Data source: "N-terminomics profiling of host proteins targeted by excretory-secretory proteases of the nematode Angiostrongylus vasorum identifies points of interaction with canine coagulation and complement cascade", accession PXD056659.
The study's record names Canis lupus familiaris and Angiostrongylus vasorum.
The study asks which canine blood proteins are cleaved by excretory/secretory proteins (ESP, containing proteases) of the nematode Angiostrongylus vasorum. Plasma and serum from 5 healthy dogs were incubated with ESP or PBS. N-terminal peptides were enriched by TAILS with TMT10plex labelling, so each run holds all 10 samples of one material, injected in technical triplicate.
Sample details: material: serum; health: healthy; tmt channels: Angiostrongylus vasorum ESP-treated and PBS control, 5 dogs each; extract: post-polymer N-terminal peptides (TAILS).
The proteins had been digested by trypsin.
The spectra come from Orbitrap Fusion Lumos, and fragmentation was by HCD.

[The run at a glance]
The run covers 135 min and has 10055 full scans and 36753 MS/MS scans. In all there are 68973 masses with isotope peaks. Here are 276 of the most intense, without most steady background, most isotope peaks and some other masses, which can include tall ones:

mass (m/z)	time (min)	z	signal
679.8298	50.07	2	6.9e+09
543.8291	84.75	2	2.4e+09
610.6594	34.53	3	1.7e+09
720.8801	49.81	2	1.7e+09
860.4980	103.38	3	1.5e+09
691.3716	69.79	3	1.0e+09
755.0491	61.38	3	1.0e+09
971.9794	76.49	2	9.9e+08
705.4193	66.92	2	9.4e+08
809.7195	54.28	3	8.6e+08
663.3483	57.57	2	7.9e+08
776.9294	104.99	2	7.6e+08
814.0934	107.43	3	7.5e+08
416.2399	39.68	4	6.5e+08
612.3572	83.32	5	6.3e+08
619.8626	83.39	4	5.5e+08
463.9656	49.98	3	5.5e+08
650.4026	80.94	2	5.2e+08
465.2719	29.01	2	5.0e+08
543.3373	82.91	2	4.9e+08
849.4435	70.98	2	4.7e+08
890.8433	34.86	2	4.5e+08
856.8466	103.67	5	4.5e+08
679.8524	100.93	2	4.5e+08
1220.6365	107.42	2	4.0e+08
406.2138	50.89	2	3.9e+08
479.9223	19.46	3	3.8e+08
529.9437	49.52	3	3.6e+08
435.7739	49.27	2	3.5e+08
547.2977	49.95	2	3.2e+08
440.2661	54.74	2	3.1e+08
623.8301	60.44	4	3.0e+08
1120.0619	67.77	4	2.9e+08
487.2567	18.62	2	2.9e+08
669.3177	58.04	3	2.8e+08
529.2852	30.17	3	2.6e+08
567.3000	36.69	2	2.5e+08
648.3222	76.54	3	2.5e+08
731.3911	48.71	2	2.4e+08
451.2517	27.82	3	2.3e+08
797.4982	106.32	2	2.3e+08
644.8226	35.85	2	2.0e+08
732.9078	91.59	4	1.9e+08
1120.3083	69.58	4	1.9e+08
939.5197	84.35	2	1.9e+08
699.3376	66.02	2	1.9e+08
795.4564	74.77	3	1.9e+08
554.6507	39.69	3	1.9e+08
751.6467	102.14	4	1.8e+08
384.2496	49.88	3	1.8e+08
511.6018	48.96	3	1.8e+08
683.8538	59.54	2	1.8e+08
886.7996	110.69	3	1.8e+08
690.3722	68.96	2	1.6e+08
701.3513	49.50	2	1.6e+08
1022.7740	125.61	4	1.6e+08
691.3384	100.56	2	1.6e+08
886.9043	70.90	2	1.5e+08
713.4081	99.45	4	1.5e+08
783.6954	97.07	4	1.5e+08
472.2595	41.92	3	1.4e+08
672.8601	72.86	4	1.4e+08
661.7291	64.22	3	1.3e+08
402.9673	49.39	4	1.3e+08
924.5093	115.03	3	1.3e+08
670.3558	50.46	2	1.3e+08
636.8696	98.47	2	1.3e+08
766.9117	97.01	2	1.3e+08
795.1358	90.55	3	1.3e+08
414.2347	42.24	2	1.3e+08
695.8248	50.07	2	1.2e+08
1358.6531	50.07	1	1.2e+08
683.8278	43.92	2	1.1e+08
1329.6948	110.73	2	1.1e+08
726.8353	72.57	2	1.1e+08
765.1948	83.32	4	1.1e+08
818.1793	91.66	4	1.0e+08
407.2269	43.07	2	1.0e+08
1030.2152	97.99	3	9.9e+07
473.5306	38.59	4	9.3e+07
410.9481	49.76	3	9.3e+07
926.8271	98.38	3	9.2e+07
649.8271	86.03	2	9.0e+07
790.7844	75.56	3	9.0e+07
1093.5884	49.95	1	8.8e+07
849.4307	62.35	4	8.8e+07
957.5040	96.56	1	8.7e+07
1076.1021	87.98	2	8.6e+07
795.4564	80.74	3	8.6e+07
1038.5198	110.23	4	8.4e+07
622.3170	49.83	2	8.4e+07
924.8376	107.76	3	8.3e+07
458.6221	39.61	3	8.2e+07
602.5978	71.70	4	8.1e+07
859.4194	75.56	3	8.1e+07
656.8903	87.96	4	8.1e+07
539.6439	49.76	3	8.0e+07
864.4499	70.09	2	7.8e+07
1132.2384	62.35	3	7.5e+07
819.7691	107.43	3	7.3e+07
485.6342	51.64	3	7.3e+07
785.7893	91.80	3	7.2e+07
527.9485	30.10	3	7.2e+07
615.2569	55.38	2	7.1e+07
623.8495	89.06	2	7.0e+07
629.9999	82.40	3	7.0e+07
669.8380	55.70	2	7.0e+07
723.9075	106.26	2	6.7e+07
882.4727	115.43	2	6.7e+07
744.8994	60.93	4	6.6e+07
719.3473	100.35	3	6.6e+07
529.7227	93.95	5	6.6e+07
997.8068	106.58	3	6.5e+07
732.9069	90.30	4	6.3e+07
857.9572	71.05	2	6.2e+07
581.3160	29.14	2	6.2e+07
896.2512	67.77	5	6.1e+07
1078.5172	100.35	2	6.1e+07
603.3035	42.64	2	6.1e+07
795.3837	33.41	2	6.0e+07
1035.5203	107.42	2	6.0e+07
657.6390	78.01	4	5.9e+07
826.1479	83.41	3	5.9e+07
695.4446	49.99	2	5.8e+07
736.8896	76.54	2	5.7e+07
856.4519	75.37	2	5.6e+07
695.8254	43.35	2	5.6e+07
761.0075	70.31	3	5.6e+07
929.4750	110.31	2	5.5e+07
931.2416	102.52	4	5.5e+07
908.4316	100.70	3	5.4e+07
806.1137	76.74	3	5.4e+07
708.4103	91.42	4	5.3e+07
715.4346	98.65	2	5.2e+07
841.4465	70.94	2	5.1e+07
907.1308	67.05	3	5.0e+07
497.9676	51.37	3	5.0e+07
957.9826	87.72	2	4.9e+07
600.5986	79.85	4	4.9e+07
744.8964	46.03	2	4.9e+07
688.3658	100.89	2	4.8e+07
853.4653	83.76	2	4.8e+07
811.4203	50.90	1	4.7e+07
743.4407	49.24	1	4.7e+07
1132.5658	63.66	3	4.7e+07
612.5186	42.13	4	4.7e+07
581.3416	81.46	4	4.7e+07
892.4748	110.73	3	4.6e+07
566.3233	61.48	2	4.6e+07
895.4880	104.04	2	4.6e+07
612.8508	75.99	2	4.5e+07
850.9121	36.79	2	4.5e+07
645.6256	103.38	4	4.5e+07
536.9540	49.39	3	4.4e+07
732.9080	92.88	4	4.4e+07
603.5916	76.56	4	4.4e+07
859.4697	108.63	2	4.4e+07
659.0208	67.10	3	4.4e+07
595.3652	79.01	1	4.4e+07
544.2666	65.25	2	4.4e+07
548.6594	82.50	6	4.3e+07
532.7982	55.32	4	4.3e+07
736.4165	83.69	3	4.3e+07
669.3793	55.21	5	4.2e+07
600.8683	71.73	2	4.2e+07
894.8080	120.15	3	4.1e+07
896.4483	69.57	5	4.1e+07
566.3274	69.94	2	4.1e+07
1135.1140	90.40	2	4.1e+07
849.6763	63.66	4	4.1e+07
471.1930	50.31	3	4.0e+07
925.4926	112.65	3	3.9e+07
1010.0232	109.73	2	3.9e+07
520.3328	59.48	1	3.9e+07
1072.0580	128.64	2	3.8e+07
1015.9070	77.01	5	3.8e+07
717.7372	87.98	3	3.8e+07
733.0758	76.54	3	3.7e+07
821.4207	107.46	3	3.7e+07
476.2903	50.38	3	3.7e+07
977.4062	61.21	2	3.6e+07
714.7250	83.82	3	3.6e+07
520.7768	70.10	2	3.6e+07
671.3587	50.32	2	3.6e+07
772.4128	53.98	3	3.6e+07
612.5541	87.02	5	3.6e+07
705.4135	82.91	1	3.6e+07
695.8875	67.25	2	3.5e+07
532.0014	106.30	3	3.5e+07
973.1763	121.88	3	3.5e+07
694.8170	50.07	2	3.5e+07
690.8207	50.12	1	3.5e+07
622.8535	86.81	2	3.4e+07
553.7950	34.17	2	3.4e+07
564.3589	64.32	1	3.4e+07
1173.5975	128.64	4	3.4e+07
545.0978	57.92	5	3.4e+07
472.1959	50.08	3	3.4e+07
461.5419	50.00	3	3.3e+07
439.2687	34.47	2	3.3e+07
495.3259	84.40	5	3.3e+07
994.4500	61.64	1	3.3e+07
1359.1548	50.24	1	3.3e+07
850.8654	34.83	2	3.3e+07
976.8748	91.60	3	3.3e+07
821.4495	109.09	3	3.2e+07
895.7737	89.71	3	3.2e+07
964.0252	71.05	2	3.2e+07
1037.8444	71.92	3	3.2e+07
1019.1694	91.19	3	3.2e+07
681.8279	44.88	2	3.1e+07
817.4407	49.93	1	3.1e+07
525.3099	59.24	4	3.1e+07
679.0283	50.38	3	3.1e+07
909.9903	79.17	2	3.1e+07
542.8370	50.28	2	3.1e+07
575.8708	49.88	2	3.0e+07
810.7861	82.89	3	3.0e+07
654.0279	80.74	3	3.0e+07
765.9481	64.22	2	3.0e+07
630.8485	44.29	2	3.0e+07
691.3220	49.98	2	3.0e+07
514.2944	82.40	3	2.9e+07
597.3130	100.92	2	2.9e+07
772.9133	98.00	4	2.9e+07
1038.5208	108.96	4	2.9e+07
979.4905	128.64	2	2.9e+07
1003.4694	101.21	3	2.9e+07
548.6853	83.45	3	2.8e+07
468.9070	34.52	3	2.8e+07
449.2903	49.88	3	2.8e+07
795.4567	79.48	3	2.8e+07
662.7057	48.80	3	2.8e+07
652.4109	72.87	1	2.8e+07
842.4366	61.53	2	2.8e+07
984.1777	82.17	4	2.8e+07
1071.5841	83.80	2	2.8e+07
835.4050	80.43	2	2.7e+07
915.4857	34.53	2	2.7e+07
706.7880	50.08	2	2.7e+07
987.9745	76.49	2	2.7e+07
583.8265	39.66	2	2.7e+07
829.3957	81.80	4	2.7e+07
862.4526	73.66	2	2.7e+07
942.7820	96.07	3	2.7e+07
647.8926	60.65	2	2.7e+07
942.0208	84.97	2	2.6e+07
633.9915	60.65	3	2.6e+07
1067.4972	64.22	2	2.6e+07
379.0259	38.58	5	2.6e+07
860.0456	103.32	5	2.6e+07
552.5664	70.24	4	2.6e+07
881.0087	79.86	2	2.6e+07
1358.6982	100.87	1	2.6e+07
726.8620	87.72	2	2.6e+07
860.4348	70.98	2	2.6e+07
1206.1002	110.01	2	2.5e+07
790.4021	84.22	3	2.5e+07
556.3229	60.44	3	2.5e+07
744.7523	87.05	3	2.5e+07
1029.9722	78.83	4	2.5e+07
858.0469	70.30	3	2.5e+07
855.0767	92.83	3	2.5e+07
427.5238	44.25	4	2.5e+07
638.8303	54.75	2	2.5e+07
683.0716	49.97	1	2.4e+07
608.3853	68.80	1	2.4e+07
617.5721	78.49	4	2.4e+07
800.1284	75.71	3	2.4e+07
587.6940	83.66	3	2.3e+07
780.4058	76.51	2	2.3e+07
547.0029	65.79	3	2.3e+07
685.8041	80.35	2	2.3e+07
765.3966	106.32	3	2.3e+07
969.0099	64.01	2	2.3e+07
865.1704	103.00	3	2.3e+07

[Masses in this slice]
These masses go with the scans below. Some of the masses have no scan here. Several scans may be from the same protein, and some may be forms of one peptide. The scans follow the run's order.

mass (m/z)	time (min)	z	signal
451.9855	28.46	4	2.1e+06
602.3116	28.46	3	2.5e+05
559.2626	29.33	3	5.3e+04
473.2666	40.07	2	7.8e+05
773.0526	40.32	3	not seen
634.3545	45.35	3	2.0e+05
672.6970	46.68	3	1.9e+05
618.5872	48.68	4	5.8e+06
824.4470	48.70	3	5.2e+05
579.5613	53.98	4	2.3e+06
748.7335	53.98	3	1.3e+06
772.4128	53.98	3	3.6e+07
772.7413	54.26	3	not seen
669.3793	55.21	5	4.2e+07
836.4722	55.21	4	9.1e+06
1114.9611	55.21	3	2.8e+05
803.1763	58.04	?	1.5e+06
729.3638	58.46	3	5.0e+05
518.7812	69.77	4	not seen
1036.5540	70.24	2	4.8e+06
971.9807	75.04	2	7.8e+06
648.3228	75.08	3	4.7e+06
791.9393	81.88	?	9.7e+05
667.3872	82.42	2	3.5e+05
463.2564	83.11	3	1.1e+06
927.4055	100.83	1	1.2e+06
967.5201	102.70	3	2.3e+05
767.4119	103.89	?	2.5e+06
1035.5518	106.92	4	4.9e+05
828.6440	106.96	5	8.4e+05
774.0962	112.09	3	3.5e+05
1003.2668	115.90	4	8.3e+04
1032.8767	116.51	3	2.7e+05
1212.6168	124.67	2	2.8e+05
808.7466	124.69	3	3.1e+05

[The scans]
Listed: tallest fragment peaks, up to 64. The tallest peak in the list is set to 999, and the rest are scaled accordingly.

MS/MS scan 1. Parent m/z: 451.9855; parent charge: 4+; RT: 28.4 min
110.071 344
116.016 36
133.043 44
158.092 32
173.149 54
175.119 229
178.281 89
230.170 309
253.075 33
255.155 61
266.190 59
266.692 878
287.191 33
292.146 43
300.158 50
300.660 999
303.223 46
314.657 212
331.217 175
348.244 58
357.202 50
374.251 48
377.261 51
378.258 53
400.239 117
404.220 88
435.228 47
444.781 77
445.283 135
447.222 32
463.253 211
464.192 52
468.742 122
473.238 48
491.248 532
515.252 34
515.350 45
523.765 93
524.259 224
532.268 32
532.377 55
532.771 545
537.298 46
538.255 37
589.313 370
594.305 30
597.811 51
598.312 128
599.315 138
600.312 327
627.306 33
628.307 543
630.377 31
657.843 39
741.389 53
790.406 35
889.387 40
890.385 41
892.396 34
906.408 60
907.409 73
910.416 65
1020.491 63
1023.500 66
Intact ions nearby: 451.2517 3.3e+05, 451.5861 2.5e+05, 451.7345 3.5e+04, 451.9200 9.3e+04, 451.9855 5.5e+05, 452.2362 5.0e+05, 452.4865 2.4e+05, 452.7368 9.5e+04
Marked peaks: 175.119 (y_1); 532.377 (y_2); 266.692 (y_2(2+)); 404.220 (y_4(2+)); 468.742 (y_5(2+)); 532.771 (y_6(2+)); 589.313 (y_7(2+)); 657.843 (y_8(2+)); 331.217 (b_1); 491.248 (b_2); 628.307 (b_3); 314.657 (b_3(2+)); 741.389 (b_4); 435.228 (b_5(2+)); 158.092 (y_1-17); 515.350 (y_2-17); 630.377 (y_3-17); 790.406 (y_4-17); 523.765 (y_6-18(2+)); 524.259 (y_6-17(2+)); 473.238 (b_2-18); 303.223 (a_1); 463.253 (a_2); 600.312 (a_3); 110.071 (immonium H); 133.043 (immonium C(cam)); 230.170 (whole tag)
Rank 1: (+229.16)-TC(+57.02)HIQEC(+57.02)DK(+229.16)R [99%]

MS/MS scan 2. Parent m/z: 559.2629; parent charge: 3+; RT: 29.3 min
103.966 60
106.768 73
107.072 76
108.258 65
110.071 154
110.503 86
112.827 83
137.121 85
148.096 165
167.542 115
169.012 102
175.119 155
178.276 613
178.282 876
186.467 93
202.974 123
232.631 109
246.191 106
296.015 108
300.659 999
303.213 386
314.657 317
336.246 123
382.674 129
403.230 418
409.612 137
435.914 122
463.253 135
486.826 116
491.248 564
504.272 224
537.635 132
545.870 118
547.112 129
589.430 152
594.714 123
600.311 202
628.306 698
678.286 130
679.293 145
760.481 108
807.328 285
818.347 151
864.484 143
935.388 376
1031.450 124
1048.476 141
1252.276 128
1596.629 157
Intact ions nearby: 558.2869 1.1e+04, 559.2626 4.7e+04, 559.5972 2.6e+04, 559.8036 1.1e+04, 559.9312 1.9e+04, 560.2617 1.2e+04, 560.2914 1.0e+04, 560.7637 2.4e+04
Against scan 1, the neutral mass is about 129.15 Da lighter. The peaks in common include scan 1's b_2, b_3, b_3(2+) and y_1. Moved by the same mass: scan 1's y_2 to 403.230.
Marked peaks: 175.119 (y_1); 403.230 (y_2); 678.286 (y_4); 807.328 (y_5); 935.388 (y_6); 1048.476 (y_7); 491.248 (b_2); 628.306 (b_3); 314.657 (b_3(2+)); 1031.450 (y_7-17); 463.253 (a_2); 600.311 (a_3); 110.071 (immonium H)
Rank 1: (+229.16)-TC(+57.02)HIQEC(+57.02)DK(+100.02)R [85%]

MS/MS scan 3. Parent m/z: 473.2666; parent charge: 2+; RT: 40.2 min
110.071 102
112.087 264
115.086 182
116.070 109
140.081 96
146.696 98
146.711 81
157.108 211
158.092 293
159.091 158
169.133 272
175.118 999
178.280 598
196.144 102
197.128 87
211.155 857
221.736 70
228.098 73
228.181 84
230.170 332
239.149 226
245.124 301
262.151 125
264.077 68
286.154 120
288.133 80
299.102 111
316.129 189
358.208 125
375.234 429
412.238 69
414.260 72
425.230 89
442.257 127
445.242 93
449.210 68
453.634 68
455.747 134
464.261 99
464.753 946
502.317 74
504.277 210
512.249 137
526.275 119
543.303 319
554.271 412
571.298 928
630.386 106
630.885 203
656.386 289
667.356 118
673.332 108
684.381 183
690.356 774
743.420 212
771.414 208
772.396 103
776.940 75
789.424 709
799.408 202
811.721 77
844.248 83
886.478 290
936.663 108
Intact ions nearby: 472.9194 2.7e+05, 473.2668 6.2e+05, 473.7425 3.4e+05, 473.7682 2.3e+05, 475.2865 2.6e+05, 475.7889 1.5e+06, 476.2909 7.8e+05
Marked peaks: 175.118 (y_1); 262.151 (y_2); 375.234 (y_3); 504.277 (y_4); 690.356 (y_5); 789.424 (y_6); 442.257 (b_3); 571.298 (b_4); 286.154 (b_4(2+)); 684.381 (b_5); 771.414 (b_6); 157.108 (y_1-18); 158.092 (y_1-17); 245.124 (y_2-17); 358.208 (y_3-17); 673.332 (y_5-17); 772.396 (y_6-17); 239.149 (b_2-17); 425.230 (b_3-17); 554.271 (b_4-17); 667.356 (b_5-17); 228.181 (a_2); 414.260 (a_3); 543.303 (a_4); 656.386 (a_5); 743.420 (a_6); 464.261 (p-18(2+)); 464.753 (p-17(2+)); 288.133 (int WE-28); 316.129 (int WE); 112.087 (immonium R-17); 159.091 (immonium W)
Rank 1: RVWELSR [99%]

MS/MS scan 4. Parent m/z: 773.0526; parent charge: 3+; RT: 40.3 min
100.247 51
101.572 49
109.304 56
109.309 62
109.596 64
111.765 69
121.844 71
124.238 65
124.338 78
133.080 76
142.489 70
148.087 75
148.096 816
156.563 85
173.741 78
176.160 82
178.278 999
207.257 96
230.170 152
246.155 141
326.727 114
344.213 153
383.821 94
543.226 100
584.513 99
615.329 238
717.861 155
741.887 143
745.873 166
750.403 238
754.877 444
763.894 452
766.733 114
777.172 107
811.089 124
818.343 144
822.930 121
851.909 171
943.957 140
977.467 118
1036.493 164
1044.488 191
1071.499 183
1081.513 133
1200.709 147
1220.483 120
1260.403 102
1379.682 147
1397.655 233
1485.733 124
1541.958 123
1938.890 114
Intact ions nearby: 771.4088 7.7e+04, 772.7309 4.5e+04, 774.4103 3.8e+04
Marked peaks: 246.155 (y_2); 818.343 (y_7); 851.909 (y_13(2+)); 943.957 (y_15(2+)); 344.213 (b_1); 615.329 (b_4); 750.403 (b_10(2+)); 1036.493 (b_15(2+)); 741.887 (b_10-17(2+)); 230.170 (whole tag)
Rank 1: (+229.16)-NSPSPQMNGK(+229.16)PC(+57.02)EGEAR [75%]

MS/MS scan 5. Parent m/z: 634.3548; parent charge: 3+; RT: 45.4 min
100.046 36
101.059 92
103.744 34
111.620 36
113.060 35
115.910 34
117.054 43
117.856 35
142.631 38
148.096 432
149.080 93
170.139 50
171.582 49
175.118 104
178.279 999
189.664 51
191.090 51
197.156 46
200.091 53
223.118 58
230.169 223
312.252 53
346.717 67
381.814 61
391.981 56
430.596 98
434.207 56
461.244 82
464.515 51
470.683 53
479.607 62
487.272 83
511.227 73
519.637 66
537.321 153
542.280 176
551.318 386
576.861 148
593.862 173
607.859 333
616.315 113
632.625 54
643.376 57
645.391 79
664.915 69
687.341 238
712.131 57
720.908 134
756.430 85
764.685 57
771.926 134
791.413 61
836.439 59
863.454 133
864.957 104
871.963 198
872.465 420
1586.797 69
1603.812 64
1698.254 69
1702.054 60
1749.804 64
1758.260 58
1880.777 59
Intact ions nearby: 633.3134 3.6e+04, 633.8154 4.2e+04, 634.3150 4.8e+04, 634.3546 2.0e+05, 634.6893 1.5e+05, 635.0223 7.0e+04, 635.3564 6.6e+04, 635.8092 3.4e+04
Marked peaks: 175.118 (y_1); 461.244 (y_4); 687.341 (y_6); 643.376 (y_9(2+)); 771.926 (y_12(2+)); 487.272 (b_3); 616.315 (b_4); 551.318 (b_6(2+)); 607.859 (b_7(2+)); 720.908 (b_9(2+)); 756.430 (b_10(2+)); 230.169 (whole tag)
Rank 1: (+229.16)-EGAEQK(+229.16)IPEATNR [99%]

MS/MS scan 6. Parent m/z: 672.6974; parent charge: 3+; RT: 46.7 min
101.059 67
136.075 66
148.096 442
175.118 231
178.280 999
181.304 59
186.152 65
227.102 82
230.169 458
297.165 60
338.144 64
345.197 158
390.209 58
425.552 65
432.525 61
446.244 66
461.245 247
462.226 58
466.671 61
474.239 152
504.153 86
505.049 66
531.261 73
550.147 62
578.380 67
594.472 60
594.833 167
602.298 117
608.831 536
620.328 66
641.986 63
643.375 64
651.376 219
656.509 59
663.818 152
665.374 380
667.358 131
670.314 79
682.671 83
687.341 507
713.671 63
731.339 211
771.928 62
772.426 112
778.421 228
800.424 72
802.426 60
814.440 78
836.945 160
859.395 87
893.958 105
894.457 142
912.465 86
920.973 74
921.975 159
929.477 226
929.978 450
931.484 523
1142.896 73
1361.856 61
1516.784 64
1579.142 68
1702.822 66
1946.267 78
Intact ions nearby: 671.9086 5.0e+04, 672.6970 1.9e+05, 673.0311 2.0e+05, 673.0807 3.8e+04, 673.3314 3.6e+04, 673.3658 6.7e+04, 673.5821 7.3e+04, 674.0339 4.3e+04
Against scan 5, the neutral mass is about 115.03 Da heavier. The peaks in common include that scan's y_1, y_4, y_6, y_9(2+) and y_12(2+). Shifted by that mass, divided by the ion's charge: scan 5's b_3 to 602.298 (b_4 here), b_4 to 731.339 (b_5 here), b_6(2+) to 608.831 (b_7(2+) here), b_7(2+) to 665.374 (b_8(2+) here), b_9(2+) to 778.421 (b_10(2+) here).
Marked peaks: 175.118 (y_1); 390.209 (y_3); 461.245 (y_4); 687.341 (y_6); 800.424 (y_7); 643.375 (y_9(2+)); 771.928 (y_12(2+)); 345.197 (b_1); 474.239 (b_2); 531.261 (b_3); 602.298 (b_4); 731.339 (b_5); 859.395 (b_6); 608.831 (b_7(2+)); 665.374 (b_8(2+)); 778.421 (b_10(2+)); 670.314 (y_6-17); 446.244 (a_2); 230.169 (whole tag); 772.426 (y_12(2+) iso1)
Rank 1: (+229.16)-DEGAEQK(+229.16)IPEATNR [99%]

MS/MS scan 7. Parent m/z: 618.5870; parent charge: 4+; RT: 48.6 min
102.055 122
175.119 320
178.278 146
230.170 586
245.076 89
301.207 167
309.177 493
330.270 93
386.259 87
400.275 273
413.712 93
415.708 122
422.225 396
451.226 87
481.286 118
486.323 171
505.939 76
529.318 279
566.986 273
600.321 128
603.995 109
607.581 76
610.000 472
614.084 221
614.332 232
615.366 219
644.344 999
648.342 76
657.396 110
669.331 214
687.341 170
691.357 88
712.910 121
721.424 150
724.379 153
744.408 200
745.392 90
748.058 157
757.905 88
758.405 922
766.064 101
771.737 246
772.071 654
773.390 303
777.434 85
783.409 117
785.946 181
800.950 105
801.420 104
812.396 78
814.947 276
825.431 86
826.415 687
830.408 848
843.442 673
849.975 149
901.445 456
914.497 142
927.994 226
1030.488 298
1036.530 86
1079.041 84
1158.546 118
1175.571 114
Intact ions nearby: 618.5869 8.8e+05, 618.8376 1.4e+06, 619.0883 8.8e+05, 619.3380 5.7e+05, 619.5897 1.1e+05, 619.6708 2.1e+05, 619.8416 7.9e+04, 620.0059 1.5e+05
Marked peaks: 175.119 (y_1); 309.177 (y_5(2+)); 843.442 (y_7); 422.225 (y_7(2+)); 657.396 (y_9(2+)); 721.424 (y_10(2+)); 481.286 (y_10(3+)); 785.946 (y_11(2+)); 849.975 (y_13(2+)); 566.986 (y_13(3+)); 914.497 (y_14(2+)); 610.000 (y_14(3+)); 648.342 (y_15(3+)); 1036.530 (y_16(2+)); 691.357 (y_16(3+)); 724.379 (y_17(3+)); 301.207 (b_1); 400.275 (b_2); 529.318 (b_3); 644.344 (b_4); 773.390 (b_5); 830.408 (b_6); 901.445 (b_7); 1030.488 (b_8); 1158.546 (b_9); 758.405 (b_10(2+)); 814.947 (b_11(2+)); 927.994 (b_13(2+)); 600.321 (y_5-17); 825.431 (y_7-18); 826.415 (y_7-17); 413.712 (y_7-17(2+)); 712.910 (y_10-17(2+)); 777.434 (y_11-17(2+)); 812.396 (b_6-18); 745.392 (a_5); 614.084 (p-18(4+)); 614.332 (p-17(4+)); 245.076 (int ED); 486.323 (int QK(+229.16)); 615.366 (int EQK(+229.16)); 669.331 (int PEATNR); 102.055 (immonium E); 230.170 (whole tag)
Rank 1: (+229.16)-AVEDEGAEQK(+229.16)IPEATNRR [99%]

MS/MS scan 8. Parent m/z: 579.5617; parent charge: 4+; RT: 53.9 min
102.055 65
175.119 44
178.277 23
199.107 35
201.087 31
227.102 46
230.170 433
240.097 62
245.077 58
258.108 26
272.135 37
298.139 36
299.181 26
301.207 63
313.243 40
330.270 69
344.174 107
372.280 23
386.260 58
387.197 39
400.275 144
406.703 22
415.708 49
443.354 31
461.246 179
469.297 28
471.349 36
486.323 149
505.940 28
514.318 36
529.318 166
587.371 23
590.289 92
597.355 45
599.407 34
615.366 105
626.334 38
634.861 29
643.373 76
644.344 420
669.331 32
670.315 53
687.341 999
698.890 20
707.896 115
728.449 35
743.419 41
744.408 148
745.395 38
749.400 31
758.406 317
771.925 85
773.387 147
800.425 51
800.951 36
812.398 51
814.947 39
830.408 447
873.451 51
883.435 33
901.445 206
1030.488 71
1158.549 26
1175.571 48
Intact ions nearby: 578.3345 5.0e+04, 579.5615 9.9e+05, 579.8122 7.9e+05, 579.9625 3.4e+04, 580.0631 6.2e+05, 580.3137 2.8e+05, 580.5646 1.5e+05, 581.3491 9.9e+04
Against scan 7, the neutral mass is about 156.10 Da lighter. Recurring here: scan 7's b_5, b_6, b_7, b_8, b_9, b_10(2+), b_11(2+) and y_1. Moved by the same mass, divided by the ion's charge: scan 7's y_7 to 687.341 (y_6 here), y_7(2+) to 344.174 (y_6(2+) here), y_10(2+) to 643.373 (y_9(2+) here), y_11(2+) to 707.896 (y_10(2+) here), y_13(2+) to 771.925 (y_12(2+) here).
Marked peaks: 175.119 (y_1); 461.246 (y_4); 590.289 (y_5); 687.341 (y_6); 344.174 (y_6(2+)); 800.425 (y_7); 643.373 (y_9(2+)); 707.896 (y_10(2+)); 743.419 (y_11(2+)); 771.925 (y_12(2+)); 301.207 (b_1); 400.275 (b_2); 529.318 (b_3); 644.344 (b_4); 773.387 (b_5); 830.408 (b_6); 901.445 (b_7); 1030.488 (b_8); 1158.549 (b_9); 758.406 (b_10(2+)); 814.947 (b_11(2+)); 272.135 (y_2-17); 669.331 (y_6-18); 670.315 (y_6-17); 634.861 (y_9-17(2+)); 698.890 (y_10-18(2+)); 626.334 (b_4-18); 812.398 (b_6-18); 883.435 (b_7-18); 749.400 (b_10-18(2+)); 372.280 (a_2); 745.395 (a_5); 873.451 (a_7); 199.107 (int PE-28); 201.087 (int AE); 227.102 (int PE); 240.097 (int EQ-18); 245.077 (int ED); 258.108 (int EQ); 298.139 (int PEA); 443.354 (int K(+229.16)I-28); 471.349 (int K(+229.16)I); 486.323 (int QK(+229.16)); 597.355 (int EQK(+229.16)-18); 599.407 (int QK(+229.16)I); 615.366 (int EQK(+229.16)); 728.449 (int EQK(+229.16)I); 102.055 (immonium E); 230.170 (whole tag)
Rank 1: (+229.16)-AVEDEGAEQK(+229.16)IPEATNR [99%]

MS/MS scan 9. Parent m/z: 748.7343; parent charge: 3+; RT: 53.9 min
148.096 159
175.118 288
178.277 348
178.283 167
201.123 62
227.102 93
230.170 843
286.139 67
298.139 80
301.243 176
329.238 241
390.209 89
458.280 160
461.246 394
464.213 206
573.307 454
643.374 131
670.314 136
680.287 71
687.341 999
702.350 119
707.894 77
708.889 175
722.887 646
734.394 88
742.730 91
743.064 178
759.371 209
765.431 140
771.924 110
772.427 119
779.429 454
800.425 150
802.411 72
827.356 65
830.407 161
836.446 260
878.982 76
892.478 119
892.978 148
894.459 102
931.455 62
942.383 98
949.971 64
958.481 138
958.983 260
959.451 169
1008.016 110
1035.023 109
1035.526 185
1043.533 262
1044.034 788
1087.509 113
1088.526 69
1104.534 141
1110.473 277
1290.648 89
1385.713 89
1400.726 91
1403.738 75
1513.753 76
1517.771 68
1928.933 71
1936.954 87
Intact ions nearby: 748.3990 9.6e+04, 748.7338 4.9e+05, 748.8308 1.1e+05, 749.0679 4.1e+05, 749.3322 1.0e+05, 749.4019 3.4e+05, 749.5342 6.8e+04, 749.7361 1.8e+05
Compared with scan 8, the neutral mass is about 71.04 Da lighter. The two peak together, so the shorter may have broken off the longer in the ion source. The peaks in common include that scan's y_1, y_4, y_6, y_7, y_9(2+), y_10(2+) and y_12(2+). Shifted by that mass: scan 8's b_2 to 329.238 (b_1 here), b_3 to 458.280 (b_2 here), b_4 to 573.307 (b_3 here), b_5 to 702.350 (b_4 here), b_6 to 759.371 (b_5 here).
Marked peaks: 175.118 (y_1); 390.209 (y_3); 461.246 (y_4); 687.341 (y_6); 800.425 (y_7); 643.374 (y_9(2+)); 707.894 (y_10(2+)); 771.924 (y_12(2+)); 836.446 (y_13(2+)); 958.481 (y_15(2+)); 329.238 (b_1); 458.280 (b_2); 573.307 (b_3); 702.350 (b_4); 759.371 (b_5); 830.407 (b_6); 959.451 (b_7); 1087.509 (b_8); 722.887 (b_9(2+)); 779.429 (b_10(2+)); 892.478 (b_12(2+)); 670.314 (y_6-17); 949.971 (y_15-17(2+)); 301.243 (a_1); 802.411 (a_6); 931.455 (a_7); 742.730 (p-18(3+)); 743.064 (p-17(3+)); 227.102 (int PE); 298.139 (int PEA); 230.170 (whole tag); 772.427 (y_12(2+) iso1); 892.978 (b_12(2+) iso1); 958.983 (y_15(2+) iso1)
Rank 1: (+229.16)-VEDEGAEQK(+229.16)IPEATNR [99%]

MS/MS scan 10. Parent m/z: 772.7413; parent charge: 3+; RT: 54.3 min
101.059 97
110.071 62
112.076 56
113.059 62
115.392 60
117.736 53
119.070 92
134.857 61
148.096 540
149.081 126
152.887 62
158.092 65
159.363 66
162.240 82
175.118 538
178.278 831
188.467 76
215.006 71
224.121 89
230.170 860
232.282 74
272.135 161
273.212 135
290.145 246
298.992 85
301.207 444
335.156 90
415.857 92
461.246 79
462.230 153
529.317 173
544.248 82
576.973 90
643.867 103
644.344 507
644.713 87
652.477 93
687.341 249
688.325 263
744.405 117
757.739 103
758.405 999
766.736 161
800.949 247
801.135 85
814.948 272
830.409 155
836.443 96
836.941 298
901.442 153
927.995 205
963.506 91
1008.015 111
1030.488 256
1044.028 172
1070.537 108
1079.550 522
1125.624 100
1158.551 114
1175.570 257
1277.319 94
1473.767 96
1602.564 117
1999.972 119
Relative to scan 8, this peptide measures about 0.98 Da heavier. Recurring here: scan 8's b_4, b_6, b_7, b_8, b_9, b_10(2+), b_11(2+) and y_1. Shifted by that mass, divided by the ion's charge: scan 8's y_4 to 462.230, y_6 to 688.325, y_9(2+) to 643.867.
Marked peaks: 175.118 (y_1); 290.145 (y_2); 462.230 (y_4); 688.325 (y_6); 643.867 (y_9(2+)); 836.941 (y_13(2+)); 301.207 (b_1); 529.317 (b_3); 644.344 (b_4); 830.409 (b_6); 901.442 (b_7); 1030.488 (b_8); 1158.551 (b_9); 758.405 (b_10(2+)); 814.948 (b_11(2+)); 927.995 (b_13(2+)); 963.506 (b_14(2+)); 158.092 (y_1-17); 272.135 (y_2-18); 273.212 (a_1); 766.736 (p-18(3+)); 230.170 (whole tag)
Rank 1: (+229.16)-AVEDEGAEQK(+229.16)IPEATN(+0.98)R [98%]

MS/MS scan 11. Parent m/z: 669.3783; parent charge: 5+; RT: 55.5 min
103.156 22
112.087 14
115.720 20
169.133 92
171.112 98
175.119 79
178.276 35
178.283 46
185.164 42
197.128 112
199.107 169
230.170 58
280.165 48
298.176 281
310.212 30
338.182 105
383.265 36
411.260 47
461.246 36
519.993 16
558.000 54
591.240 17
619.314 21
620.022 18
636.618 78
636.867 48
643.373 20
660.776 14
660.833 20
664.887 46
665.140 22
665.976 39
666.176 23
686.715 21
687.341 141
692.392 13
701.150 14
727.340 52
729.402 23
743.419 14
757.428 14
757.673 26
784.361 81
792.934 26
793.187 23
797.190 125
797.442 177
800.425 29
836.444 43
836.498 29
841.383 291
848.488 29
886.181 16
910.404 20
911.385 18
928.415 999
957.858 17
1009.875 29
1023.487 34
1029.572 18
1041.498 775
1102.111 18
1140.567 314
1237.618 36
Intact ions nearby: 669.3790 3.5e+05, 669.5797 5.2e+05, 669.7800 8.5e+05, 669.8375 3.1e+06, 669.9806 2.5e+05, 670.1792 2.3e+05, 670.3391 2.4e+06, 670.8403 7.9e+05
Compared with scan 8, this peptide measures about 1027.64 Da heavier. Recurring here: scan 8's y_1, y_4, y_6, y_7, y_9(2+) and y_11(2+).
Marked peaks: 175.119 (y_1); 461.246 (y_4); 687.341 (y_6); 800.425 (y_7); 643.373 (y_9(2+)); 743.419 (y_11(2+)); 836.444 (y_13(2+)); 836.498 (b_9(2+)); 558.000 (b_9(3+)); 620.022 (b_11(3+)); 1029.572 (b_13(2+)); 686.715 (b_13(3+)); 729.402 (b_14(3+)); 848.488 (b_15(3+)); 886.181 (b_16(3+)); 665.976 (p-17(5+)); 112.087 (immonium R-17); 230.170 (whole tag); 666.176 (p-17(5+) iso1)
Rank 1: (+229.16)-SPEK(+229.16)K(+229.16)AVEDEGAEQK(+229.16)IPEATNR [90%]

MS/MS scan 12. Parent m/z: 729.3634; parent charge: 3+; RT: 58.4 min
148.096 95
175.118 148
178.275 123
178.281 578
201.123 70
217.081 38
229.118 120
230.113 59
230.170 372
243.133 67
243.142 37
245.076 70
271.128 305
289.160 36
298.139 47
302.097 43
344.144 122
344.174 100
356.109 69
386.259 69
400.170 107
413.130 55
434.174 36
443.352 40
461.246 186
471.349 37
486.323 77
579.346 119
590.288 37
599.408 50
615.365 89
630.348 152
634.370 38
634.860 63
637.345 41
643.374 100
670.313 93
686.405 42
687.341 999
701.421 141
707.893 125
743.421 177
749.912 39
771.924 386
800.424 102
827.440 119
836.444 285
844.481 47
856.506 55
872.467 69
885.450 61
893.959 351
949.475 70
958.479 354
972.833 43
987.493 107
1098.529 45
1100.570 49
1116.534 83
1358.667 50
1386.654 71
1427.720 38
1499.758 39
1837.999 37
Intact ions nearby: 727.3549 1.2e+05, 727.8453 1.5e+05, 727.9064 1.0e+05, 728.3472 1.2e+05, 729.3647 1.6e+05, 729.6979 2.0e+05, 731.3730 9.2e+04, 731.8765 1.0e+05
Marked peaks: 175.118 (y_1); 289.160 (y_2); 461.246 (y_4); 590.288 (y_5); 687.341 (y_6); 344.174 (y_6(2+)); 800.424 (y_7); 1386.654 (b_10); 670.313 (y_6-17); 1358.667 (a_10); 298.139 (int PEA); 302.097 (int DEG); 344.144 (int VED); 230.170 (whole tag)
Rank 1: (+229.16)-AVEDEGAEQK(+100.02)IPEATNR [35%]

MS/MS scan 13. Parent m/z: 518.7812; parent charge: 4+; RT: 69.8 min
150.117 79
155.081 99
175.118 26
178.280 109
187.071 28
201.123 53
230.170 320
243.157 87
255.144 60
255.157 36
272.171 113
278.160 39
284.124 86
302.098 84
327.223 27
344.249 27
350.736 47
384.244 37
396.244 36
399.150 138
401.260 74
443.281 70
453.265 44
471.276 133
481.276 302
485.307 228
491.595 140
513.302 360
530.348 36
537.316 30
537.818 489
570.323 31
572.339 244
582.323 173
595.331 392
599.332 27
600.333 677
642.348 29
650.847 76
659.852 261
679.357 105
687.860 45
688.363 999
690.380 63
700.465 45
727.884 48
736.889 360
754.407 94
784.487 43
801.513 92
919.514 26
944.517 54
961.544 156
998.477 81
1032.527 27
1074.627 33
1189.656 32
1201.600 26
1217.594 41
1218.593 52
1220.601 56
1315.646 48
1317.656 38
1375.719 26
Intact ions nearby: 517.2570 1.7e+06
Marked peaks: 175.118 (y_1); 272.171 (y_2); 700.465 (y_4); 350.736 (y_4(2+)); 801.513 (y_5); 401.260 (y_5(2+)); 961.544 (y_6); 481.276 (y_6(2+)); 1074.627 (y_7); 537.818 (y_7(2+)); 1189.656 (y_8); 595.331 (y_8(2+)); 659.852 (y_9(2+)); 1375.719 (y_10); 688.363 (y_10(2+)); 736.889 (y_11(2+)); 491.595 (y_11(3+)); 327.223 (b_1); 513.302 (b_2); 600.333 (b_3); 754.407 (b_5); 998.477 (b_7); 255.144 (y_2-17); 784.487 (y_5-17); 944.517 (y_6-17); 650.847 (y_9-18(2+)); 679.357 (y_10-18(2+)); 727.884 (y_11-18(2+)); 582.323 (b_3-18); 485.307 (a_2); 572.339 (a_3); 155.081 (int PG); 187.071 (int GE); 284.124 (int PGE); 302.098 (int GED); 399.150 (int PGED); 530.348 (int TAK(+229.16)); 690.380 (int C(+57.02)TAK(+229.16)); 230.170 (whole tag)
Rank 1: (+229.16)-PWSPGEDIC(+57.02)TAK(+229.16)PR [99%]

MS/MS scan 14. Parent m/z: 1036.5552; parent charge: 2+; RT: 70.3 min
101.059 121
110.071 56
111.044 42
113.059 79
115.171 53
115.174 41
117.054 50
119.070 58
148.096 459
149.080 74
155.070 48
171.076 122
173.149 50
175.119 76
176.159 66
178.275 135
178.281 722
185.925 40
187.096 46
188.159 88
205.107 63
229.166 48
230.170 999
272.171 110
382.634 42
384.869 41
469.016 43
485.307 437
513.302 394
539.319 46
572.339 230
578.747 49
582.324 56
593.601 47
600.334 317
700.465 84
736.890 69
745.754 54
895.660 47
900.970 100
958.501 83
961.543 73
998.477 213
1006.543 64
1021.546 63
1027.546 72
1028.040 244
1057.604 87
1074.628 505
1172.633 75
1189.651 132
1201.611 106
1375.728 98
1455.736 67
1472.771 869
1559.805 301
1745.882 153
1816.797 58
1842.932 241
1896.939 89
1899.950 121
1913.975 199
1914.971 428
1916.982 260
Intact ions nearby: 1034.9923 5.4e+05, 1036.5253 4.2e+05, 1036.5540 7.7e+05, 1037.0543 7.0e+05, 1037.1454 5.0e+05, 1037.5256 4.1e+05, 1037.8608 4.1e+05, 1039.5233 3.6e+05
The same neutral mass as scan 13, at another charge. The peaks in common include that scan's y_1, y_2, y_4, y_6, y_7, y_8, y_10 and y_11(2+).
Marked peaks: 175.119 (y_1); 272.171 (y_2); 700.465 (y_4); 961.543 (y_6); 1074.628 (y_7); 1189.651 (y_8); 1375.728 (y_10); 1472.771 (y_11); 736.890 (y_11(2+)); 1559.805 (y_12); 1745.882 (y_13); 513.302 (b_2); 600.334 (b_3); 998.477 (b_7); 900.970 (b_12(2+)); 1057.604 (y_7-17); 1172.633 (y_8-17); 1455.736 (y_11-17); 582.324 (b_3-18); 485.307 (a_2); 572.339 (a_3); 1027.546 (p-18(2+)); 1028.040 (p-17(2+)); 230.170 (whole tag)
Rank 1: (+229.16)-PWSPGEDIC(+57.02)TAK(+229.16)PR [99%]

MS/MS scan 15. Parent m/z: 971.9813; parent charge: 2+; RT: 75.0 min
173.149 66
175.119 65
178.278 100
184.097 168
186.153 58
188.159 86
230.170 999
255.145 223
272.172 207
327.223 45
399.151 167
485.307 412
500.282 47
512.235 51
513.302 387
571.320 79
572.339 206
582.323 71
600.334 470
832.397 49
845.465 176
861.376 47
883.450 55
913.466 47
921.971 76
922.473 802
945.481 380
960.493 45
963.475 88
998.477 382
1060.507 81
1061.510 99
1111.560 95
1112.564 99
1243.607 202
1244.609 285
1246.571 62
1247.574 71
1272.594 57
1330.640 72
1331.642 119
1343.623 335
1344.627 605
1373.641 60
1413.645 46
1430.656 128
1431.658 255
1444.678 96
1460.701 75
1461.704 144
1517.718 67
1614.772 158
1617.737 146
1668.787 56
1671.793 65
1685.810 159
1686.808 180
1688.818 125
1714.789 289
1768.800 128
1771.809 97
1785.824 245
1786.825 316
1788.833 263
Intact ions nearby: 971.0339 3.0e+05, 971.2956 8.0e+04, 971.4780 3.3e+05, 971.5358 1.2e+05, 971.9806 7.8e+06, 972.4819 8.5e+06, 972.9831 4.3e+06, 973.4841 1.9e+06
Relative to scan 13, the neutral mass is about 129.15 Da lighter. Recurring here: that scan's b_1, b_2, b_3, b_7, y_1 and y_2. Moved by the same mass: that scan's y_4 to 571.320, y_6 to 832.397, y_7 to 945.481, y_8 to 1060.507, y_10 to 1246.571.
Marked peaks: 175.119 (y_1); 272.172 (y_2); 500.282 (y_3); 571.320 (y_4); 832.397 (y_6); 945.481 (y_7); 1060.507 (y_8); 1246.571 (y_10); 1343.623 (y_11); 1430.656 (y_12); 327.223 (b_1); 513.302 (b_2); 600.334 (b_3); 883.450 (b_6); 998.477 (b_7); 1111.560 (b_8); 1671.793 (b_12); 255.145 (y_2-17); 582.323 (b_3-18); 485.307 (a_2); 572.339 (a_3); 399.151 (int PGED); 512.235 (int PGEDI); 230.170 (whole tag); 1061.510 (y_8 iso1); 1112.564 (b_8 iso1); 1247.574 (y_10 iso1)
Rank 1: (+229.16)-PWSPGEDIC(+57.02)TAK(+100.02)PR [90%]

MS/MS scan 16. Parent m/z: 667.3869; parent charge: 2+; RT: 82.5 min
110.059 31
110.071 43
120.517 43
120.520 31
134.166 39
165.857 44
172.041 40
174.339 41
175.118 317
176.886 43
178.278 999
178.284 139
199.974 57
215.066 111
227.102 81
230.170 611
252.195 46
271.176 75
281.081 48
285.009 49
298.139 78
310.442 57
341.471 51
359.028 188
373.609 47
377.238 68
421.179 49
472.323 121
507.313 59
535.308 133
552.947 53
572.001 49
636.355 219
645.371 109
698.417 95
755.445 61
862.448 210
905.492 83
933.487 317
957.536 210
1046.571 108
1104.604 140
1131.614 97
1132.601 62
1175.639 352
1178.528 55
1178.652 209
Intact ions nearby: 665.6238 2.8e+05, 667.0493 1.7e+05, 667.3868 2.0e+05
Marked peaks: 175.118 (y_1); 472.323 (y_4); 698.417 (y_6); 957.536 (y_9); 377.238 (b_1); 535.308 (b_3); 636.355 (b_4); 862.448 (b_6); 933.487 (b_7); 1046.571 (b_8); 271.176 (y_2-17); 507.313 (a_3); 905.492 (a_7); 298.139 (int PEA); 230.170 (whole tag)
Rank 1: (+229.16)-FGTTPEAILR [99%]

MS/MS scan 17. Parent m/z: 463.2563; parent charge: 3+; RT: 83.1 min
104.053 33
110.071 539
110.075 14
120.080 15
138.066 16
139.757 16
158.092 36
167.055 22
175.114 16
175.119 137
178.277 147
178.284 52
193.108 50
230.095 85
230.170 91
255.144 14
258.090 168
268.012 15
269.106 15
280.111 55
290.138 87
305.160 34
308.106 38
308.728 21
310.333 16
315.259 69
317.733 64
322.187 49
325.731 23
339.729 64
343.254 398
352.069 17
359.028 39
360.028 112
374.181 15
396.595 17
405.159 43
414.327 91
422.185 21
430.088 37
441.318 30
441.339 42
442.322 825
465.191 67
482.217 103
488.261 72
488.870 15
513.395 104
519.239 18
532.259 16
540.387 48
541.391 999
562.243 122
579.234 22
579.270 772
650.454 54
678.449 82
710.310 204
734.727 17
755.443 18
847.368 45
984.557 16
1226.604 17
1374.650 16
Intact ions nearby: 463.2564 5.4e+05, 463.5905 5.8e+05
Marked peaks: 175.119 (y_1); 322.187 (y_2); 482.217 (y_3); 579.270 (y_4); 290.138 (y_4(2+)); 710.310 (y_5); 847.368 (y_6); 343.254 (b_1); 442.322 (b_2); 541.391 (b_3); 678.449 (b_4); 339.729 (b_4(2+)); 158.092 (y_1-17); 305.160 (y_2-17); 465.191 (y_3-17); 562.243 (y_4-17); 315.259 (a_1); 414.327 (a_2); 513.395 (a_3); 650.454 (a_4); 230.095 (int PC(+57.02)-28); 258.090 (int PC(+57.02)); 269.106 (int HM); 280.111 (int C(+57.02)F-28); 308.106 (int C(+57.02)F); 405.159 (int PC(+57.02)F); 104.053 (immonium M); 110.071 (immonium H); 120.080 (immonium F); 230.170 (whole tag)
Rank 1: (+229.16)-LVVHMPC(+57.02)FR [99%]

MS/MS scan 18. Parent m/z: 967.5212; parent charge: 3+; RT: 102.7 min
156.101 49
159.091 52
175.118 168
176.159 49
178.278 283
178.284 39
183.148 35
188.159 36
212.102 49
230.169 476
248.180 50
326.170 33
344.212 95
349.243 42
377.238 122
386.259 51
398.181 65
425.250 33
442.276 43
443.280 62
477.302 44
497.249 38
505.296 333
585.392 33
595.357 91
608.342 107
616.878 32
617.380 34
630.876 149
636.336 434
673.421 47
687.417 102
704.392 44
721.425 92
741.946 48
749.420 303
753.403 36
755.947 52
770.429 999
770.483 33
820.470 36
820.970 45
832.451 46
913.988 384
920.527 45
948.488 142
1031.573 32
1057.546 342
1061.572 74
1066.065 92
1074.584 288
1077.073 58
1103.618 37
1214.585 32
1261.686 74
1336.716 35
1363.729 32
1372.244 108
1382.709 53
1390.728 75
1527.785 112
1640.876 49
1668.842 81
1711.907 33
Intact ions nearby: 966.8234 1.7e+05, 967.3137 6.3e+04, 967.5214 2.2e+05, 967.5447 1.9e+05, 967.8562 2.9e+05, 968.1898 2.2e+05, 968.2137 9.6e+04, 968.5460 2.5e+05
Marked peaks: 175.118 (y_1); 770.429 (y_6); 1214.585 (y_10); 913.988 (y_14(2+)); 377.238 (b_1); 505.296 (b_2); 636.336 (b_3); 749.420 (b_4); 1074.584 (b_7); 1066.065 (b_15(2+)); 1363.729 (b_20(2+)); 753.403 (y_6-17); 1711.907 (y_13-18); 755.947 (b_9-18(2+)); 349.243 (a_1); 477.302 (a_2); 608.342 (a_3); 721.425 (a_4); 212.102 (int PN); 326.170 (int PLD); 398.181 (int PNW); 497.249 (int PNWV); 159.091 (immonium W); 230.169 (whole tag)
Rank 1: (+229.16)-FQMIPLDPK(+229.16)GTSQNDPNWVVR [90%]

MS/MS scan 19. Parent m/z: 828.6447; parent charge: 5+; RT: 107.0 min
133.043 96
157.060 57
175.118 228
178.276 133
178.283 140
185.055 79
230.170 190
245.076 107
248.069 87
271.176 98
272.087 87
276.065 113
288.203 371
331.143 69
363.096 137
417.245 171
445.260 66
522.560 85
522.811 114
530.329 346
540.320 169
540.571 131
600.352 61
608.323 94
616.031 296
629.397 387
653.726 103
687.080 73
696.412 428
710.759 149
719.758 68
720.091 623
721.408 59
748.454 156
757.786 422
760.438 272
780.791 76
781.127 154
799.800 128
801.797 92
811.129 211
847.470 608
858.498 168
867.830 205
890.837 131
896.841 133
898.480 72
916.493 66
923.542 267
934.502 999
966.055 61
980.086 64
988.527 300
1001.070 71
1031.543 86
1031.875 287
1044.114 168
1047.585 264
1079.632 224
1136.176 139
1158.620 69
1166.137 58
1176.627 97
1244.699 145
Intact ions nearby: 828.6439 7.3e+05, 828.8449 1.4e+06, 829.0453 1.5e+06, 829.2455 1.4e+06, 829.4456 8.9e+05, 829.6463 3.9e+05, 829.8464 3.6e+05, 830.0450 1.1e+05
Marked peaks: 175.118 (y_1); 288.203 (y_2); 417.245 (y_3); 530.329 (y_4); 629.397 (y_5); 760.438 (y_6); 847.470 (y_7); 934.502 (y_8); 1047.585 (y_9); 1176.627 (y_10); 445.260 (b_2); 608.323 (b_3); 721.408 (b_4); 923.542 (b_10(2+)); 616.031 (b_10(3+)); 980.086 (b_11(2+)); 653.726 (b_11(3+)); 1044.114 (b_12(2+)); 696.412 (b_12(3+)); 1079.632 (b_13(2+)); 720.091 (b_13(3+)); 1136.176 (b_14(2+)); 757.786 (b_14(3+)); 811.129 (b_15(3+)); 1244.699 (b_16(2+)); 867.830 (b_17(3+)); 896.841 (b_18(3+)); 988.527 (b_20(3+)); 1031.543 (b_21(3+)); 271.176 (y_2-17); 916.493 (y_8-18); 1158.620 (y_10-18); 245.076 (int DE); 248.069 (int SC(+57.02)); 276.065 (int C(+57.02)D); 331.143 (int IC(+57.02)G); 363.096 (int SC(+57.02)D); 133.043 (immonium C(cam)); 230.170 (whole tag); 1031.875 (b_21(3+) iso1)
Rank 1: (+229.16)-TNYIGHK(+229.16)TK(+229.16)DLQAIC(+57.02)GISC(+57.02)DELSSMVLELR [99%]

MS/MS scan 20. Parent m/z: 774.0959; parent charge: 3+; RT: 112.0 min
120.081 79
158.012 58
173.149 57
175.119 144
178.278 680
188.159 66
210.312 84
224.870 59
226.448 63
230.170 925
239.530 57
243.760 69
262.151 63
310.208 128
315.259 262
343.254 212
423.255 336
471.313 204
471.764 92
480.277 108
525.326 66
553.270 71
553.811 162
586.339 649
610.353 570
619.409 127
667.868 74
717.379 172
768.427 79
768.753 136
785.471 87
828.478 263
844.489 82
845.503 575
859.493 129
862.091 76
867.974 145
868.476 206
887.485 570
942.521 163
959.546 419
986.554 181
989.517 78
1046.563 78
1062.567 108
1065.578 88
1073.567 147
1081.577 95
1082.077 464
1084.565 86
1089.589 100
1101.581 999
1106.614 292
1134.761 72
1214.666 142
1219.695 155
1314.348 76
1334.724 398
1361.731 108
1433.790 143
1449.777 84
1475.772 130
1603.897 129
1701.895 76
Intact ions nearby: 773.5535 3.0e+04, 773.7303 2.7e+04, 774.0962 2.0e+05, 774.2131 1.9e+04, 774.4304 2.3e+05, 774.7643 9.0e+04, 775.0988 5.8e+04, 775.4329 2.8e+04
Marked peaks: 175.119 (y_1); 262.151 (y_2); 619.409 (y_3); 310.208 (y_3(2+)); 845.503 (y_5); 423.255 (y_5(2+)); 959.546 (y_6); 480.277 (y_6(2+)); 1106.614 (y_7); 553.811 (y_7(2+)); 1219.695 (y_8); 610.353 (y_8(2+)); 1334.724 (y_9); 667.868 (y_9(2+)); 1433.790 (y_10); 1603.897 (y_12); 867.974 (y_13(2+)); 989.517 (y_15(2+)); 343.254 (b_1); 471.313 (b_2); 586.339 (b_3); 717.379 (b_4); 887.485 (b_6); 986.554 (b_7); 1101.581 (b_8); 1214.666 (b_9); 1361.731 (b_10); 1475.772 (b_11); 828.478 (y_5-17); 942.521 (y_6-17); 471.764 (y_6-17(2+)); 1089.589 (y_7-17); 315.259 (a_1); 859.493 (a_6); 768.427 (p-17(3+)); 120.081 (immonium F); 230.170 (whole tag); 868.476 (y_13(2+) iso1)
Rank 1: (+229.16)-LQDMGLVDLFNPEK(+229.16)SR [99%]

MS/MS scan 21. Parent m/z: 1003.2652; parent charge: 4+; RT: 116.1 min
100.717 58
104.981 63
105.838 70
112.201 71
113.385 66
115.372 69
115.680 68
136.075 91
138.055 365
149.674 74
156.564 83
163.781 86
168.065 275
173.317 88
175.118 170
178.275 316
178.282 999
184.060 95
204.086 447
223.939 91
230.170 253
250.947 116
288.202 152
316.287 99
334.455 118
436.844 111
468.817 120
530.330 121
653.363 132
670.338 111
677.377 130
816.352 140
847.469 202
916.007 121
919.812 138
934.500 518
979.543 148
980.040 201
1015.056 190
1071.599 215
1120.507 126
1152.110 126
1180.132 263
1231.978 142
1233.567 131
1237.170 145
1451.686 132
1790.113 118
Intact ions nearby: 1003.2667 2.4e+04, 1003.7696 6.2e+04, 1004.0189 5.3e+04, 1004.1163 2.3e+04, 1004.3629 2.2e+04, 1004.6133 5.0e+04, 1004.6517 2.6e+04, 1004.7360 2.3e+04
Marked peaks: 175.118 (y_1); 288.202 (y_2); 530.330 (y_4); 847.469 (y_7); 934.500 (y_8); 1451.686 (y_12); 979.543 (b_12(2+)); 653.363 (b_12(3+)); 1015.056 (b_13(2+)); 1071.599 (b_14(2+)); 1180.132 (b_16(2+)); 136.075 (immonium Y); 230.170 (whole tag); 980.040 (b_12(2+) iso1)
Rank 1: (+229.16)-TNYIGHK(+100.02)TK(+229.16)DLQAIC(+57.02)GISC(+57.02)DELSSMVLELR [30%]

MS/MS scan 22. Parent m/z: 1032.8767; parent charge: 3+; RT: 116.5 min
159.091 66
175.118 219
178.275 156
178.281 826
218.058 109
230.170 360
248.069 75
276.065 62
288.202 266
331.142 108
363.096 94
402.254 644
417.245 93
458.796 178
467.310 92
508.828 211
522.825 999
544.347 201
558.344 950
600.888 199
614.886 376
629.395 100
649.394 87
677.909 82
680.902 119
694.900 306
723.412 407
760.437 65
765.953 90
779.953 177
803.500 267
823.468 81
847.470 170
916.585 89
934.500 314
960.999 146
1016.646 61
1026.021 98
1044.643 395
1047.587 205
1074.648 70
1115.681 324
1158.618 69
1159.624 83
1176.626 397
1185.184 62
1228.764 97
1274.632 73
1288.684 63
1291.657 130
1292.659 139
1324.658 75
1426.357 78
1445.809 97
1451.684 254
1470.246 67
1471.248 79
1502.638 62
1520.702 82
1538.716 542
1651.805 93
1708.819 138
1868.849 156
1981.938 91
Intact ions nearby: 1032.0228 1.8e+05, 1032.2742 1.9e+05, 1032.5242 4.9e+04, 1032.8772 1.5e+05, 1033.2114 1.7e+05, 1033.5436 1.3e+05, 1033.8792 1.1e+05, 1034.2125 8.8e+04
Compared with scan 19, the neutral mass is about 1042.58 Da lighter. Recurring here: scan 19's y_2, y_3, y_5, y_6, y_7, y_8, y_9 and y_10. Shifted by that mass, divided by the ion's charge: scan 19's b_10(2+) to 402.254 (b_3(2+) here), b_11(2+) to 458.796 (b_4(2+) here), b_12(2+) to 522.825 (b_5(2+) here), b_13(2+) to 558.344 (b_6(2+) here), b_14(2+) to 614.886 (b_7(2+) here).
Marked peaks: 175.118 (y_1); 288.202 (y_2); 417.245 (y_3); 629.395 (y_5); 760.437 (y_6); 847.470 (y_7); 934.500 (y_8); 1047.587 (y_9); 1176.626 (y_10); 1291.657 (y_11); 1451.684 (y_12); 1538.716 (y_13); 1651.805 (y_14); 1708.819 (y_15); 1868.849 (y_16); 1981.938 (y_17); 803.500 (b_3); 402.254 (b_3(2+)); 916.585 (b_4); 458.796 (b_4(2+)); 1044.643 (b_5); 522.825 (b_5(2+)); 1115.681 (b_6); 558.344 (b_6(2+)); 1228.764 (b_7); 614.886 (b_7(2+)); 694.900 (b_8(2+)); 1445.809 (b_9); 723.412 (b_9(2+)); 779.953 (b_10(2+)); 823.468 (b_11(2+)); 960.999 (b_13(2+)); 1158.618 (y_10-18); 1274.632 (y_11-17); 1520.702 (y_13-18); 1016.646 (a_5); 218.058 (int C(+57.02)G); 248.069 (int SC(+57.02)); 276.065 (int C(+57.02)D); 331.142 (int IC(+57.02)G); 363.096 (int SC(+57.02)D); 230.170 (whole tag); 1159.624 (y_10-18 iso1); 1292.659 (y_11 iso1)
Rank 1: (+229.16)-TK(+229.16)DLQAIC(+57.02)GISC(+57.02)DELSSMVLELR [99%]

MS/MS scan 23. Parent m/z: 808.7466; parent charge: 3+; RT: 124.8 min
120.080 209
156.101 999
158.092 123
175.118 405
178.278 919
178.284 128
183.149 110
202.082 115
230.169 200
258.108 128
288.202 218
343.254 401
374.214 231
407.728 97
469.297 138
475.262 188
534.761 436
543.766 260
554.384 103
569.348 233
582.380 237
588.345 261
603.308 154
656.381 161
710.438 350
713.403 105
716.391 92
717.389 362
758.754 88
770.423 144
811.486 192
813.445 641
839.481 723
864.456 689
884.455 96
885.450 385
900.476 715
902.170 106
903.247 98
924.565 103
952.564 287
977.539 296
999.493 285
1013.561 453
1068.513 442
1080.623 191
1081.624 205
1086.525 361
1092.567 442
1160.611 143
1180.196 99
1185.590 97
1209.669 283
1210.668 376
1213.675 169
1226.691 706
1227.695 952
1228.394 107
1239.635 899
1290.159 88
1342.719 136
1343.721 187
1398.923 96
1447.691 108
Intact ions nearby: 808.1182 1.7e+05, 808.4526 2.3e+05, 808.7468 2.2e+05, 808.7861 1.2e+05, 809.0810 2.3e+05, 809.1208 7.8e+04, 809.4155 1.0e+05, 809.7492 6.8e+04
Marked peaks: 175.118 (y_1); 374.214 (y_4); 475.262 (y_5); 588.345 (y_6); 717.389 (y_7); 864.456 (y_8); 977.539 (y_9); 1092.567 (y_10); 1239.635 (y_11); 343.254 (b_1); 569.348 (b_3); 656.381 (b_4); 713.403 (b_5); 770.423 (b_6); 885.450 (b_7); 999.493 (b_8); 1086.525 (b_9); 1185.590 (b_10); 1447.691 (b_12); 158.092 (y_1-17); 1068.513 (b_9-18); 202.082 (int SGG); 120.080 (immonium F); 230.169 (whole tag)
Rank 1: (+229.16)-LPESGGDNSVFDIFELTGAAR [99%]

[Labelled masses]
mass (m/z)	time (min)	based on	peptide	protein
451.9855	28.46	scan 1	(+229.16)-TC(+57.02)HIQEC(+57.02)DK(+229.16)R	THBS1
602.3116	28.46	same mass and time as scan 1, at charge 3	(+229.16)-TC(+57.02)HIQEC(+57.02)DK(+229.16)R	THBS1
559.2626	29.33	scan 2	(+229.16)-TC(+57.02)HIQEC(+57.02)DK(+100.02)R	THBS1
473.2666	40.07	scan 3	RVWELSR	Antithrombin-III (A0A8C0M2D1)
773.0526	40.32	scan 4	(+229.16)-NSPSPQMNGK(+229.16)PC(+57.02)EGEAR (uncertain)	THBS1, if the peptide is right
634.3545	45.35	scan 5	(+229.16)-EGAEQK(+229.16)IPEATNR	Antithrombin-III (A0A8C0M2D1)
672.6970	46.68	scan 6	(+229.16)-DEGAEQK(+229.16)IPEATNR	Antithrombin-III (A0A8C0M2D1)
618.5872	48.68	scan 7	(+229.16)-AVEDEGAEQK(+229.16)IPEATNRR	Antithrombin-III (A0A8C0M2D1)
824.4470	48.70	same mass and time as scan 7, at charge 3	(+229.16)-AVEDEGAEQK(+229.16)IPEATNRR	Antithrombin-III (A0A8C0M2D1)
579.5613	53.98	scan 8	(+229.16)-AVEDEGAEQK(+229.16)IPEATNR	Antithrombin-III (A0A8C0M2D1)
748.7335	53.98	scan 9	(+229.16)-VEDEGAEQK(+229.16)IPEATNR	Antithrombin-III (A0A8C0M2D1)
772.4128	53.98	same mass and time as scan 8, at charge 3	(+229.16)-AVEDEGAEQK(+229.16)IPEATNR	Antithrombin-III (A0A8C0M2D1)
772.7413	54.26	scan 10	(+229.16)-AVEDEGAEQK(+229.16)IPEATN(+0.98)R	Antithrombin-III (A0A8C0M2D1)
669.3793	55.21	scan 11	(+229.16)-SPEK(+229.16)K(+229.16)AVEDEGAEQK(+229.16)IPEATNR	Antithrombin-III (A0A8C0M2D1)
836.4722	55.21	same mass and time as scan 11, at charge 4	(+229.16)-SPEK(+229.16)K(+229.16)AVEDEGAEQK(+229.16)IPEATNR	Antithrombin-III (A0A8C0M2D1)
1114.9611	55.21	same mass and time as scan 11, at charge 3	(+229.16)-SPEK(+229.16)K(+229.16)AVEDEGAEQK(+229.16)IPEATNR	Antithrombin-III (A0A8C0M2D1)
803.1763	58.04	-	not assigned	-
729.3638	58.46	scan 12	(+229.16)-AVEDEGAEQK(+100.02)IPEATNR (only a guess)	Antithrombin-III (A0A8C0M2D1), if the peptide is right
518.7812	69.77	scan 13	(+229.16)-PWSPGEDIC(+57.02)TAK(+229.16)PR	Antithrombin-III (A0A8C0M2D1)
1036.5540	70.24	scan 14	(+229.16)-PWSPGEDIC(+57.02)TAK(+229.16)PR	Antithrombin-III (A0A8C0M2D1)
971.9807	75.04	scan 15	(+229.16)-PWSPGEDIC(+57.02)TAK(+100.02)PR	Antithrombin-III (A0A8C0M2D1)
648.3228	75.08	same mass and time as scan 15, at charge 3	(+229.16)-PWSPGEDIC(+57.02)TAK(+100.02)PR	Antithrombin-III (A0A8C0M2D1)
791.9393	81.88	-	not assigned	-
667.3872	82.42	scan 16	(+229.16)-FGTTPEAILR	THBS1
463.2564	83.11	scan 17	(+229.16)-LVVHMPC(+57.02)FR	Antithrombin-III (A0A8C0M2D1)
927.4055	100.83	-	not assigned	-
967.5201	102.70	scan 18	(+229.16)-FQMIPLDPK(+229.16)GTSQNDPNWVVR	THBS1
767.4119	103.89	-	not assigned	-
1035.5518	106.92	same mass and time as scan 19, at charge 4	(+229.16)-TNYIGHK(+229.16)TK(+229.16)DLQAIC(+57.02)GISC(+57.02)DELSSMVLELR	THBS1
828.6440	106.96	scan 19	(+229.16)-TNYIGHK(+229.16)TK(+229.16)DLQAIC(+57.02)GISC(+57.02)DELSSMVLELR	THBS1
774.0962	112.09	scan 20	(+229.16)-LQDMGLVDLFNPEK(+229.16)SR	Antithrombin-III (A0A8C0M2D1)
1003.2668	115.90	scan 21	(+229.16)-TNYIGHK(+100.02)TK(+229.16)DLQAIC(+57.02)GISC(+57.02)DELSSMVLELR (only a guess)	THBS1, if the peptide is right
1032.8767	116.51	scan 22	(+229.16)-TK(+229.16)DLQAIC(+57.02)GISC(+57.02)DELSSMVLELR	THBS1
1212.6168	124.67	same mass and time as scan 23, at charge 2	(+229.16)-LPESGGDNSVFDIFELTGAAR	THBS1
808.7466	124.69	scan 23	(+229.16)-LPESGGDNSVFDIFELTGAAR	THBS1

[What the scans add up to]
- Scans 1, 2, 16, 18, 19, 22 and 23: 6 peptides of Thrombospondin-1 (THBS1, A0A8I3PPU8, Canis lupus). These scans cover residues 309-329, 507-516, 544-573, 710-719 and 1248-1268 of its 1458 residues. Scans 4 and 21 may belong here too.
- Scans 3, 5, 6, 7, 8, 9, 10, 11, 13, 14, 15, 17 and 20: 10 peptides of Antithrombin-III (A0A8C0M2D1, Canis lupus). These scans cover residues 1189-1202, 1214-1242, 1505-1513 and 1524-1539 of its 1621 residues. Scan 12 may belong here too.